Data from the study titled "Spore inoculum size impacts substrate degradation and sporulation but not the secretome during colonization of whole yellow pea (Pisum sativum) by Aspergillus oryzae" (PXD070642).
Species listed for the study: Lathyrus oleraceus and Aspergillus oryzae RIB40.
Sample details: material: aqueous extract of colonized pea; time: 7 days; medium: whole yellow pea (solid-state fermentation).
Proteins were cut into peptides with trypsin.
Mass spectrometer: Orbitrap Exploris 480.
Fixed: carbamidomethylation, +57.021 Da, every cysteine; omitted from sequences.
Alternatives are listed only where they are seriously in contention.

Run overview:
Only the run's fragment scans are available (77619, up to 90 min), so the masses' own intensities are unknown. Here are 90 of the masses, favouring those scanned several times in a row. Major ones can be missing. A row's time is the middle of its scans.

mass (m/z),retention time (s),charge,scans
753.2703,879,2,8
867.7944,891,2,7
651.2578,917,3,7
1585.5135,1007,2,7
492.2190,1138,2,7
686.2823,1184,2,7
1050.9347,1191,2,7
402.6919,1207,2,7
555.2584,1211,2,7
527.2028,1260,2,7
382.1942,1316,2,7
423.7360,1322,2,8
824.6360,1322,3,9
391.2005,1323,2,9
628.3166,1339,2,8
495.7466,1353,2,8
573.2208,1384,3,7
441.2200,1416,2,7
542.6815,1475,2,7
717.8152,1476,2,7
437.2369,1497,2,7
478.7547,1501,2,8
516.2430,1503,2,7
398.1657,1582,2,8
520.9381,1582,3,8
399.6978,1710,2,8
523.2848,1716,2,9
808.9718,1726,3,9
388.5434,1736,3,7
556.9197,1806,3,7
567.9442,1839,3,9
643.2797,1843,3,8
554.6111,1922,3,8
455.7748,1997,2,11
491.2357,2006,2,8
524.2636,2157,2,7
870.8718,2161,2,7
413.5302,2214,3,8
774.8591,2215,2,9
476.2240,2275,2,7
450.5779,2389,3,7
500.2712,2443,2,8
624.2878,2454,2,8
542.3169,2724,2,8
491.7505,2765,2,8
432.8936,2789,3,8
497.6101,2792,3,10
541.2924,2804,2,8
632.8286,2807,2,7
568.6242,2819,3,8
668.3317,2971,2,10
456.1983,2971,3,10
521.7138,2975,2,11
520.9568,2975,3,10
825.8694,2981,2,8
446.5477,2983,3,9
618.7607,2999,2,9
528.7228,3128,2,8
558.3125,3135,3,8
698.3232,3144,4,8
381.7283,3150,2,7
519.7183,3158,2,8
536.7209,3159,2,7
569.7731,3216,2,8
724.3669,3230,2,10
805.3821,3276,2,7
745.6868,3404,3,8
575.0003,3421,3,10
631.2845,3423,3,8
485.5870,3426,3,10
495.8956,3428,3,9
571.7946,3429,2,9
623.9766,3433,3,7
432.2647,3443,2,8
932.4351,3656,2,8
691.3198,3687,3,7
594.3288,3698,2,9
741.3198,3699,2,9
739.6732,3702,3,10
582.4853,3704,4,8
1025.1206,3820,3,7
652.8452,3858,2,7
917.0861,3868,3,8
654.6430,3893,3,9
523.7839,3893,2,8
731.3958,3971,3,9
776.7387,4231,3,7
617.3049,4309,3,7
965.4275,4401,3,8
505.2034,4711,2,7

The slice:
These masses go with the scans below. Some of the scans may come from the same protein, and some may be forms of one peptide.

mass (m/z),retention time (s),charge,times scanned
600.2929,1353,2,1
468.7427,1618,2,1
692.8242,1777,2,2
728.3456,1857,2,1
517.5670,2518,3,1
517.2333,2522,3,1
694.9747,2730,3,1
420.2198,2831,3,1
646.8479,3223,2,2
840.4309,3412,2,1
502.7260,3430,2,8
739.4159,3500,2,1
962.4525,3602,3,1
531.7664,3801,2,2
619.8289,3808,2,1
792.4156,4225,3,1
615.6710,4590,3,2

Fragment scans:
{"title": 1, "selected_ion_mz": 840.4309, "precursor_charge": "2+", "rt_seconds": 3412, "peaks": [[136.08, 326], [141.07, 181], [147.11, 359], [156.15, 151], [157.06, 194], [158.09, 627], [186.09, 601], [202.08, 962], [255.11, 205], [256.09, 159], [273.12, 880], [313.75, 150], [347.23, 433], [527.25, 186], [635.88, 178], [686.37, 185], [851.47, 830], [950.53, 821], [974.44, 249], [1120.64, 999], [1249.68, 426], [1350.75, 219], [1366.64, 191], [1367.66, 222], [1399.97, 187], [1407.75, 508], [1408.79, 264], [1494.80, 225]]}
ID: NASGTEGLVNNYLTVK
Reliability: 0.99
Source protein: DNA, SC102 (AO090102000117, Q2UB42)
Peak annotations: 136.08 -> imm(Y), 147.11 -> y1+, 158.09 -> a2+, 186.09 -> b2+, 255.11 -> b3-H2O+, 256.09 -> b3-NH3+, 273.12 -> b3+, 347.23 -> y3+, 851.47 -> y7+, 950.53 -> y8+, 1120.64 -> y10+, 1249.68 -> y11+, 1350.75 -> y12+, 1407.75 -> y13+, 1494.80 -> y14+

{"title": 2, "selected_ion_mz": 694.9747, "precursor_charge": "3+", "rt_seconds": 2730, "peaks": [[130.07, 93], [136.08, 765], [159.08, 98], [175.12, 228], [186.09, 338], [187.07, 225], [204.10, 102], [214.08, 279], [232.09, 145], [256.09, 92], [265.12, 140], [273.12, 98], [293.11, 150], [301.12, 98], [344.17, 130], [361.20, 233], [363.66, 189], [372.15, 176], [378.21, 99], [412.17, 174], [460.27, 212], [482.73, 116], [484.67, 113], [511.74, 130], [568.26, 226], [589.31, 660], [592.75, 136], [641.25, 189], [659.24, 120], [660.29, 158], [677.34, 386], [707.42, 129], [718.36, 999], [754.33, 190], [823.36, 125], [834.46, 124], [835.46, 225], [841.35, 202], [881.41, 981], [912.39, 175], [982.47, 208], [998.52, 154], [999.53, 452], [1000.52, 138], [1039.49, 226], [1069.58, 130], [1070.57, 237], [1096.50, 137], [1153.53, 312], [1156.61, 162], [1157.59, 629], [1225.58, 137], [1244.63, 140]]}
ID: EGSM(+15.99)HTLSAGGGTYEEVWR
Reliability: 0.99
Source protein: DNA, SC009 (AO090009000570, Q2UTV9)
Peak annotations: 136.08 -> imm(Y), 159.08 -> a2+, 175.12 -> y1+, 186.09 -> internal AGG, 187.07 -> b2+, 256.09 -> b3-H2O+, 265.12 -> internal TY, 273.12 -> internal SAGG, 293.11 -> internal YE, 344.17 -> y2-NH3+, 361.20 -> y2+, 460.27 -> y3+, 482.73 -> y7-H2O++, 511.74 -> y8-NH3++, 568.26 -> y10-H2O++, 589.31 -> y4+, 592.75 -> b13-H2O++, 641.25 -> b6-H2O+, 659.24 -> b6+, 718.36 -> y5+, 754.33 -> b7-H2O+, 841.35 -> b8-H2O+, 881.41 -> y6+, 912.39 -> b9-H2O+, 982.47 -> y7+, 1039.49 -> y8+, 1096.50 -> y9+, 1153.53 -> y10+

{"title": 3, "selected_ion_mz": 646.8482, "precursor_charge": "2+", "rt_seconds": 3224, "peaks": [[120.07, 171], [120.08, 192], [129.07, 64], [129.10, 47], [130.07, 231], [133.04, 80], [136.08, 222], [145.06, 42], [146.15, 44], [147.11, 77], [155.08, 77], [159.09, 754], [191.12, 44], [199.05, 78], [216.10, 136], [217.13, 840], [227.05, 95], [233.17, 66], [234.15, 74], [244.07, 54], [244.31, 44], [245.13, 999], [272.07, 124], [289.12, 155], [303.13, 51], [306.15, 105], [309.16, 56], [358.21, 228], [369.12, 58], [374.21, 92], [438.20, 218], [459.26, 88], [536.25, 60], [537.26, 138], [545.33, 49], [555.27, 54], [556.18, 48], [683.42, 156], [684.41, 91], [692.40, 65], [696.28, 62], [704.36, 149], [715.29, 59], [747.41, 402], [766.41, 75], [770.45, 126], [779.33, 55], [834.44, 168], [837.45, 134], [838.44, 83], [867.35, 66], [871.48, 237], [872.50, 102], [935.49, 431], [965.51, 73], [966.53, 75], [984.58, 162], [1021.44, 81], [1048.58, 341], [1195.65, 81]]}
ID: PFITSPIVGM(+15.99)SK
Reliability: 0.90
Source protein: DNA, SC111 (AO090701000824, Q2U7I7)
Peak annotations: 120.08 -> imm(F), 129.10 -> y1-H2O+, 147.11 -> y1+, 217.13 -> a2+, 234.15 -> y2+, 245.13 -> b2+, 358.21 -> b3+, 374.21 -> y7++, 438.20 -> y4+, 459.26 -> b4+, 537.26 -> y5+, 747.41 -> y7+, 770.45 -> y8-CH4SO+, 834.44 -> y8+, 935.49 -> y9+, 984.58 -> y10-CH4SO+, 1048.58 -> y10+, 1195.65 -> y11+
Likely also present: SGALQATYDLVR (2+), giving 145.06 -> b2+, 216.10 -> b3+, 766.41 -> y6+, 837.45 -> y7+, 965.51 -> y8+

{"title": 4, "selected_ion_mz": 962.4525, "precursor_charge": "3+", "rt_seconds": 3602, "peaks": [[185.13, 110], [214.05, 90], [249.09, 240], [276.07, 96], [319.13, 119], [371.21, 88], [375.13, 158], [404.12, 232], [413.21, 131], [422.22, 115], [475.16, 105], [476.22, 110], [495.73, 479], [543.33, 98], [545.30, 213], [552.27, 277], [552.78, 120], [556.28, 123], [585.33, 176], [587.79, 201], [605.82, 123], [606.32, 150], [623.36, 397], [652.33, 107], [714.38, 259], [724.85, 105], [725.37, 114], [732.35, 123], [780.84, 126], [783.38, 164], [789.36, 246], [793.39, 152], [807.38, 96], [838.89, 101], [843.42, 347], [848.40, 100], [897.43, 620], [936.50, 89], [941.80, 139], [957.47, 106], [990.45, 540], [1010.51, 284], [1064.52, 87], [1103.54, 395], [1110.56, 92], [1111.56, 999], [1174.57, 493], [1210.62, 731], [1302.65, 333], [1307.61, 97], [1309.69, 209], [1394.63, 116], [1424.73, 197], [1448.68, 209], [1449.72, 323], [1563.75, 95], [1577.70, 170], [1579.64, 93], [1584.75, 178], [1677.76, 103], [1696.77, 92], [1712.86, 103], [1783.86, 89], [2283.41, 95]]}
ID: unidentified

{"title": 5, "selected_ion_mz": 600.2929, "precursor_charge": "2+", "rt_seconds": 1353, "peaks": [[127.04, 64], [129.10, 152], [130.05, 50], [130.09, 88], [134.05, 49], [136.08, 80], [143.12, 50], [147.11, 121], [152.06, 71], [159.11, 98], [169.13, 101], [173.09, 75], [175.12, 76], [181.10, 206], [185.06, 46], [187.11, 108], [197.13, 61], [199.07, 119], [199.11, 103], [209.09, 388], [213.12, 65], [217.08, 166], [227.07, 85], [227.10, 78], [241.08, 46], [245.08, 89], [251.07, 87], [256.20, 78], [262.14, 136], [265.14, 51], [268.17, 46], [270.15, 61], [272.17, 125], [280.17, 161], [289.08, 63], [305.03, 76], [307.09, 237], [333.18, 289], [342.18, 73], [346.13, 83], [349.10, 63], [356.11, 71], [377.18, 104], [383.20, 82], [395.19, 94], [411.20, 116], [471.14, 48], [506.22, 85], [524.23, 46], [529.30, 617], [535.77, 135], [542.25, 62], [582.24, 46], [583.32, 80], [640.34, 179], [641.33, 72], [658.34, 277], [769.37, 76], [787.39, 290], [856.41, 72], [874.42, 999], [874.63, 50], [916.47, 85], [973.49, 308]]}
ID: EPVSEEPVADK
Reliability: 0.99
Source protein: DNA, SC102 (AO090102000117, Q2UB42)
Peak annotations: 129.10 -> y1-H2O+, 130.09 -> y1-NH3+, 147.11 -> y1+, 159.11 -> internal VS-CO, 169.13 -> internal PV-CO, 187.11 -> internal VS, 197.13 -> internal PV, 199.07 -> internal SE-H2O, 199.11 -> a2+, 209.09 -> b2-H2O+, 217.08 -> internal SE, 227.10 -> b2+, 262.14 -> y2+, 268.17 -> internal PVA, 333.18 -> y3+, 346.13 -> internal SEE, 383.20 -> internal PVAD, 395.19 -> b4-H2O+, 524.23 -> b5-H2O+, 529.30 -> y5+, 535.77 -> y10++, 542.25 -> b5+, 640.34 -> y6-H2O+, 658.34 -> y6+, 769.37 -> y7-H2O+, 787.39 -> y7+, 856.41 -> y8-H2O+, 874.42 -> y8+, 973.49 -> y9+

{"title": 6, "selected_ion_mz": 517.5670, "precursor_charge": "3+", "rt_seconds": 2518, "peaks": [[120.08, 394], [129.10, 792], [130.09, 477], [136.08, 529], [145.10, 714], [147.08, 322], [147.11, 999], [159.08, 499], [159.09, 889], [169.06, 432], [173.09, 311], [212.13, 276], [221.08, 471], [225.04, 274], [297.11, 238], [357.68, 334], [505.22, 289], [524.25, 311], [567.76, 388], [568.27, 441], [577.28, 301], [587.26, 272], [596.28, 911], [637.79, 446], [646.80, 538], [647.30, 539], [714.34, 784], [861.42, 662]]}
ID: EGATGSWFHDESVK picked at isotope +1
Reliability: 0.99
Source protein: DNA, SC102 (AO090102000117, Q2UB42)
Peak annotations: 120.08 -> imm(F), 129.10 -> y1-H2O+, 130.09 -> y1-NH3+, 145.10 -> internal AT-CO, 147.11 -> y1+, 159.08 -> a2+, 159.09 -> imm(W), 169.06 -> b2-H2O+, 173.09 -> internal AT, 357.68 -> y6++, 524.25 -> y8++, 567.76 -> y9++, 568.27 -> y9++ M+1, 577.28 -> y5+, 587.26 -> y10-H2O++, 596.28 -> y10++, 637.79 -> y11-H2O++, 646.80 -> y11++, 647.30 -> y11++ M+1, 714.34 -> y6+, 861.42 -> y7+

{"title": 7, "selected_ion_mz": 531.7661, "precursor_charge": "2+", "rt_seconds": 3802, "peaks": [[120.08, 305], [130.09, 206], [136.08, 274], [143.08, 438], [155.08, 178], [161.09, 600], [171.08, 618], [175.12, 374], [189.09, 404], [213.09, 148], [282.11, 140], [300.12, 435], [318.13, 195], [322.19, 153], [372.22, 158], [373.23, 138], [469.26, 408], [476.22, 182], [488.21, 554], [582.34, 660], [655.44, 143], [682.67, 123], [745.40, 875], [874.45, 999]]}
ID: STEYLFFR
Reliability: 0.99
Source protein: DNA, SC102 (AO090102000117, Q2UB42)
Peak annotations: 120.08 -> imm(F), 136.08 -> imm(Y), 161.09 -> a2+, 171.08 -> b2-H2O+, 175.12 -> y1+, 189.09 -> b2+, 300.12 -> b3-H2O+, 318.13 -> b3+, 322.19 -> y2+, 469.26 -> y3+, 582.34 -> y4+, 745.40 -> y5+, 874.45 -> y6+

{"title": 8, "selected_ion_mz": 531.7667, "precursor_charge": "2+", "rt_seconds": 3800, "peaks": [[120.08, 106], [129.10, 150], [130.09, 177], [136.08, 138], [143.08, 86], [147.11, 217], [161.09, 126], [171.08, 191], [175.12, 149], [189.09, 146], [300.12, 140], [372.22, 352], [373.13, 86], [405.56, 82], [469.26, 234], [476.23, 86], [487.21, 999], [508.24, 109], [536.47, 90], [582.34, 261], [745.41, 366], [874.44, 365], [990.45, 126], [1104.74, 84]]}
The same precursor as scan 7 and at about the same time. Recurring here: scan 7's b2+, y1+, y3+, y4+, y5+ and y6+.
ID: STEYLFFR
Reliability: 0.99
Source protein: DNA, SC102 (AO090102000117, Q2UB42)
Peak annotations: 120.08 -> imm(F), 136.08 -> imm(Y), 161.09 -> a2+, 171.08 -> b2-H2O+, 175.12 -> y1+, 189.09 -> b2+, 300.12 -> b3-H2O+, 469.26 -> y3+, 582.34 -> y4+, 745.41 -> y5+, 874.44 -> y6+

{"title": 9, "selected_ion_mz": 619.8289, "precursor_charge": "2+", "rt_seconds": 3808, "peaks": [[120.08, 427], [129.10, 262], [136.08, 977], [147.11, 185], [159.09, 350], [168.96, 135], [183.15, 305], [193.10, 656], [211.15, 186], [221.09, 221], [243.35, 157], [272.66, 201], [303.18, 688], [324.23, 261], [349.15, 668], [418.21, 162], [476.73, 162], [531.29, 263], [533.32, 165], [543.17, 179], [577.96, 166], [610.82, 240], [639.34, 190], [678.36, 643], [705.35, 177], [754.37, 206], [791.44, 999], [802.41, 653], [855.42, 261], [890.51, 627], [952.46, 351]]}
ID: GYQVLFLDQR
Reliability: 0.99
Source protein: DNA, SC003 (AO090003000302, Q2ULR2)
Peak annotations: 120.08 -> imm(F), 136.08 -> imm(Y), 193.10 -> a2+, 221.09 -> b2+, 303.18 -> y2+, 349.15 -> b3+, 418.21 -> y3+, 531.29 -> y4+, 678.36 -> y5+, 791.44 -> y6+, 890.51 -> y7+

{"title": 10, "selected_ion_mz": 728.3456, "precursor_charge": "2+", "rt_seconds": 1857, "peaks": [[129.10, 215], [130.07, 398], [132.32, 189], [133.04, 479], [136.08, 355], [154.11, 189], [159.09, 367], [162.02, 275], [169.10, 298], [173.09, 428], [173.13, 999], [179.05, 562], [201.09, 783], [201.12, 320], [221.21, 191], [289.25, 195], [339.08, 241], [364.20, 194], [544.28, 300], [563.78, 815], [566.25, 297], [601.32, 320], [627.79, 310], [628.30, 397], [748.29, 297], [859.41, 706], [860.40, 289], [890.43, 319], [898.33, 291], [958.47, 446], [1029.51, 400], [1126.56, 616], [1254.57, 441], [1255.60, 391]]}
ID: AEEPAVEEPVEEK
Reliability: 0.99
Source protein: DNA, SC102 (AO090102000117, Q2UB42)
Peak annotations: 129.10 -> y1-H2O+, 173.09 -> a2+, 201.09 -> b2+, 563.78 -> y10++, 601.32 -> y5+, 628.30 -> y11++, 859.41 -> y7+, 958.47 -> y8+, 1029.51 -> y9+, 1126.56 -> y10+, 1255.60 -> y11+

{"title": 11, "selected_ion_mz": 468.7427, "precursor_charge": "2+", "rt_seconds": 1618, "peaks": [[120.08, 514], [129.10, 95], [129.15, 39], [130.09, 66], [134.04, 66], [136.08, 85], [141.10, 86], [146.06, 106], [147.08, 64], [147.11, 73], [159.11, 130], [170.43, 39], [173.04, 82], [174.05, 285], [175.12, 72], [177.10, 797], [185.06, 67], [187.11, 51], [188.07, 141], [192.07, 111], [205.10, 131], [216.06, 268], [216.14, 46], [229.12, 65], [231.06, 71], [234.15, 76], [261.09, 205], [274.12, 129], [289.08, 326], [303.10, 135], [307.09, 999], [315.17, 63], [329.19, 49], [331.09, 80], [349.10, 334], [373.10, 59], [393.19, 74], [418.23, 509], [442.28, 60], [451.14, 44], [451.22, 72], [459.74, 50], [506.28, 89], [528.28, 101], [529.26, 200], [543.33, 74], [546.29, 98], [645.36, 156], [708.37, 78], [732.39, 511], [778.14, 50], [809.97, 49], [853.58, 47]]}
ID: GFSVQPSSK
Reliability: 0.99
Source protein: DNA, SC009 (AO090009000570, Q2UTV9)
Peak annotations: 120.08 -> imm(F), 129.10 -> y1-H2O+, 130.09 -> y1-NH3+, 147.11 -> y1+, 159.11 -> internal SV-CO, 177.10 -> a2+, 187.11 -> internal SV, 205.10 -> b2+, 216.14 -> y2-H2O+, 234.15 -> y2+, 274.12 -> b3-H2O+, 315.17 -> internal SVQ, 418.23 -> y4+, 459.74 -> parent-H2O++, 528.28 -> y5-H2O+, 529.26 -> y5-NH3+, 546.29 -> y5+, 645.36 -> y6+, 732.39 -> y7+

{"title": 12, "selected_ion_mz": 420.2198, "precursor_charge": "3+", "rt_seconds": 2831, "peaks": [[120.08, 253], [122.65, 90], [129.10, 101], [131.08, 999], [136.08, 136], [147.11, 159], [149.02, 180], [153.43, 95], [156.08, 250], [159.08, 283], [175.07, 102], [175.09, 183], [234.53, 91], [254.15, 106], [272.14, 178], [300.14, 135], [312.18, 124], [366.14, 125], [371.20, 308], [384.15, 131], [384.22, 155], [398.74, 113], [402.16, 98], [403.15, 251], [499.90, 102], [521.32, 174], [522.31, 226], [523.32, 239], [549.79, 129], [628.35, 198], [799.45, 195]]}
ID: unknown

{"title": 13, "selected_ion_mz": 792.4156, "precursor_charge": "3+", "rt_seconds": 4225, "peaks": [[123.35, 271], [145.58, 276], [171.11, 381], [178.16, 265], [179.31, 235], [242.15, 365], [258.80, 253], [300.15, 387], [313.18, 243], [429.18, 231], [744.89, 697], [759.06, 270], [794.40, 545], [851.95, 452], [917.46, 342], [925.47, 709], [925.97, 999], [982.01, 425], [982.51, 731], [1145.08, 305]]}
ID: VAELLFDVPVNYSRPNDGTLR
Reliability: 0.90
Source protein: DNA, SC003 (AO090003000302, Q2ULR2)
Peak annotations: 171.11 -> b2+, 300.15 -> b3+, 744.89 -> y13++, 794.40 -> y14++, 925.47 -> y16++, 925.97 -> y16++ M+1, 982.01 -> y17++, 982.51 -> y17++ M+1

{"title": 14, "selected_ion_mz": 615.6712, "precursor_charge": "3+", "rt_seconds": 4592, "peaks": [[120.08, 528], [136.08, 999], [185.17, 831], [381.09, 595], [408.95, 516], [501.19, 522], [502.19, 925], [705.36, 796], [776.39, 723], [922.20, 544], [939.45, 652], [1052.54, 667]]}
ID: IVNSLPAPIYAWSVADK picked at isotope +1
Reliability: 0.90
Source protein: DNA, SC009 (AO090009000570, Q2UTV9)
Peak annotations: 136.08 -> imm(Y), 185.17 -> a2+, 705.36 -> y6+, 776.39 -> y7+, 939.45 -> y8+, 1052.54 -> y9+

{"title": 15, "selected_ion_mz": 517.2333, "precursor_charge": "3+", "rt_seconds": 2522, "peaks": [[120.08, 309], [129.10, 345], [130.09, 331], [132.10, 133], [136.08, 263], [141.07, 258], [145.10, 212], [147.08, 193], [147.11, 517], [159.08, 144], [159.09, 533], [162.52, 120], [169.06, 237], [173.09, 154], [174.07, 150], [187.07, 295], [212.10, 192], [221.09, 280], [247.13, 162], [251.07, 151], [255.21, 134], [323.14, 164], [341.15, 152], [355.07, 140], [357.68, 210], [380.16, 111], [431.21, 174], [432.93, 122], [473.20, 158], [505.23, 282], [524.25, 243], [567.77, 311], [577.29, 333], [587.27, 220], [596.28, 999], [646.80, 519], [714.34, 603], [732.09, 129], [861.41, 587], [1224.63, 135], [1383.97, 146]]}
ID: EGATGSWFHDESVK
Reliability: 0.99
Source protein: DNA, SC102 (AO090102000117, Q2UB42)
Peak annotations: 120.08 -> imm(F), 129.10 -> y1-H2O+, 130.09 -> y1-NH3+, 145.10 -> internal AT-CO, 147.11 -> y1+, 159.08 -> a2+, 159.09 -> imm(W), 169.06 -> b2-H2O+, 173.09 -> internal AT, 187.07 -> b2+, 341.15 -> b4-H2O+, 357.68 -> y6++, 431.21 -> y7++, 524.25 -> y8++, 567.77 -> y9++, 577.29 -> y5+, 587.27 -> y10-H2O++, 596.28 -> y10++, 646.80 -> y11++, 714.34 -> y6+, 861.41 -> y7+

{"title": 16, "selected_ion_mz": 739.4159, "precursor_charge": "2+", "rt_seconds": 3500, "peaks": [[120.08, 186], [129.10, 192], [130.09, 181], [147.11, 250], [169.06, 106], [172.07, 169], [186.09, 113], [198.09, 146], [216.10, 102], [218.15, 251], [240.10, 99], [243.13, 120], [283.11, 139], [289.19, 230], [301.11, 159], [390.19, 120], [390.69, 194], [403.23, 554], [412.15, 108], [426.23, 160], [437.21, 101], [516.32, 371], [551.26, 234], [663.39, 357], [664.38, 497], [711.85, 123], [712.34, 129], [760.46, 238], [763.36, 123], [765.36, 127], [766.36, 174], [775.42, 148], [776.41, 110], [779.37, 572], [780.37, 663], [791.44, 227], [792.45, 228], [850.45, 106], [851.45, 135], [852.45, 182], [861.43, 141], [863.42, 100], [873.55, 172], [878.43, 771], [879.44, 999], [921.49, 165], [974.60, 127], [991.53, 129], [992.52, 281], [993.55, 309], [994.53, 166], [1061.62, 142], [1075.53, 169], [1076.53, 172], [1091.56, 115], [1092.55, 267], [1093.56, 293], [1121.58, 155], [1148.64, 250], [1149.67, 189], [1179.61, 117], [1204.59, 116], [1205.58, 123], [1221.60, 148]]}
ID: GTGLSSTISAGTLALK picked at isotope +1
Reliability: 0.90
Source protein: DNA, SC003 (AO090003000302, Q2ULR2)
Peak annotations: 129.10 -> y1-H2O+, 130.09 -> y1-NH3+, 147.11 -> y1+, 198.09 -> b3-H2O+, 216.10 -> b3+, 760.46 -> y8+, 873.55 -> y9+, 974.60 -> y10+, 1061.62 -> y11+

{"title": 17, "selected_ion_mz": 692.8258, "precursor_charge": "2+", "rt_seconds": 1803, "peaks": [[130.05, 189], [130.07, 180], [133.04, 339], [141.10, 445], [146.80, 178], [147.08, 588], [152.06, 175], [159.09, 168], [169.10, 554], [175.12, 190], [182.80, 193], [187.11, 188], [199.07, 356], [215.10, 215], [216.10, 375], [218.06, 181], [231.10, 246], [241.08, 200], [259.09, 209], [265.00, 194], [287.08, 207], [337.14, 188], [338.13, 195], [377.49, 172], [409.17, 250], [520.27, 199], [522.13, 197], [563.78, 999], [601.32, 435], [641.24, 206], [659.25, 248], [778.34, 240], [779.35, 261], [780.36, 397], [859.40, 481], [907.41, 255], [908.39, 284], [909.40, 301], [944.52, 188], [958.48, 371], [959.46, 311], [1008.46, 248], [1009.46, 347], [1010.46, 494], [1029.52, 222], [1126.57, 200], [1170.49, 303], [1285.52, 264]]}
Relative to scan 10, this peptide measures about 71.04 Da lighter. Recurring here: that scan's y5+, y7+, y8+, y9+, y10+ and y10++.
ID: EEPAVEEPVEEK
Reliability: 0.90
Source protein: DNA, SC102 (AO090102000117, Q2UB42)
Peak annotations: 231.10 -> a2+, 241.08 -> b2-H2O+, 259.09 -> b2+, 338.13 -> b3-H2O+, 409.17 -> b4-H2O+, 563.78 -> y10++, 601.32 -> y5+, 859.40 -> y7+, 958.48 -> y8+, 1029.52 -> y9+, 1126.57 -> y10+

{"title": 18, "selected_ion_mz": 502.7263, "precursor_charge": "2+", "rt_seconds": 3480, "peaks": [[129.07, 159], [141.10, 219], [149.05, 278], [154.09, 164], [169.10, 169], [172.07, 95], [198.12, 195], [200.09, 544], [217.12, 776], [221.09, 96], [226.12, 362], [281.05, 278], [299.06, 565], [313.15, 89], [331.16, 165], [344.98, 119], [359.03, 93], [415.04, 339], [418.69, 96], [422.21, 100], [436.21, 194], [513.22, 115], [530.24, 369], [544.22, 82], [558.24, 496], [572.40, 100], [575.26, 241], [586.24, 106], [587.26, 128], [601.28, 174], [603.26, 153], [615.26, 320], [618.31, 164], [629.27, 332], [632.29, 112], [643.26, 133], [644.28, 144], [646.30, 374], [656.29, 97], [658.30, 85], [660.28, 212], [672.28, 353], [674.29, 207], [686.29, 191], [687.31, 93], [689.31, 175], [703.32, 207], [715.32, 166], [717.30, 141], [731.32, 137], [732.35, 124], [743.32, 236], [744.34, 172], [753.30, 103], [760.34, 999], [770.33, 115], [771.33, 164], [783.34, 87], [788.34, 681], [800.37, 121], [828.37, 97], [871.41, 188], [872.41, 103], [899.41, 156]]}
ID: unassigned

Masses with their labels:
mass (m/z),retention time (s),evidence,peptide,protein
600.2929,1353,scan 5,EPVSEEPVADK,"DNA, SC102 (Q2UB42)"
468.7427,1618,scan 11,GFSVQPSSK,"DNA, SC009 (Q2UTV9)"
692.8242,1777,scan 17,EEPAVEEPVEEK,"DNA, SC102 (Q2UB42)"
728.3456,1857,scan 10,AEEPAVEEPVEEK,"DNA, SC102 (Q2UB42)"
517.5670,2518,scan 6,EGATGSWFHDESVK picked at isotope +1,"DNA, SC102 (Q2UB42)"
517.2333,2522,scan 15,EGATGSWFHDESVK,"DNA, SC102 (Q2UB42)"
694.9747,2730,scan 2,EGSM(+15.99)HTLSAGGGTYEEVWR,"DNA, SC009 (Q2UTV9)"
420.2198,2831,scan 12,unknown,-
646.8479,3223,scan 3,PFITSPIVGM(+15.99)SK,"DNA, SC111 (Q2U7I7)"
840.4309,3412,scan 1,NASGTEGLVNNYLTVK,"DNA, SC102 (Q2UB42)"
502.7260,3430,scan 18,unknown,-
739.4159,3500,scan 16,GTGLSSTISAGTLALK picked at isotope +1,"DNA, SC003 (Q2ULR2)"
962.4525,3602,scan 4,unknown,-
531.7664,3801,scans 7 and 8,STEYLFFR,"DNA, SC102 (Q2UB42)"
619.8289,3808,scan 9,GYQVLFLDQR,"DNA, SC003 (Q2ULR2)"
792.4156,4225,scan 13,VAELLFDVPVNYSRPNDGTLR,"DNA, SC003 (Q2ULR2)"
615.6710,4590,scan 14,IVNSLPAPIYAWSVADK picked at isotope +1,"DNA, SC009 (Q2UTV9)"

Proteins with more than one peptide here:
- Scans 1, 5, 6, 7, 8, 10, 15 and 17: 6 peptides of DNA, SC102 (AO090102000117, Q2UB42). These scans cover residues 55-62, 77-106, 481-493 and 1103-1113 of its 1429 residues.
- Scans 2, 11 and 14: 3 peptides of DNA, SC009 (AO090009000570, Q2UTV9). These scans cover residues 35-70 and 124-132 of its 169 residues.
- Scans 9, 13 and 16: 3 peptides of DNA, SC003 (AO090003000302, Q2ULR2). These scans cover residues 19-39 and 91-116 of its 440 residues.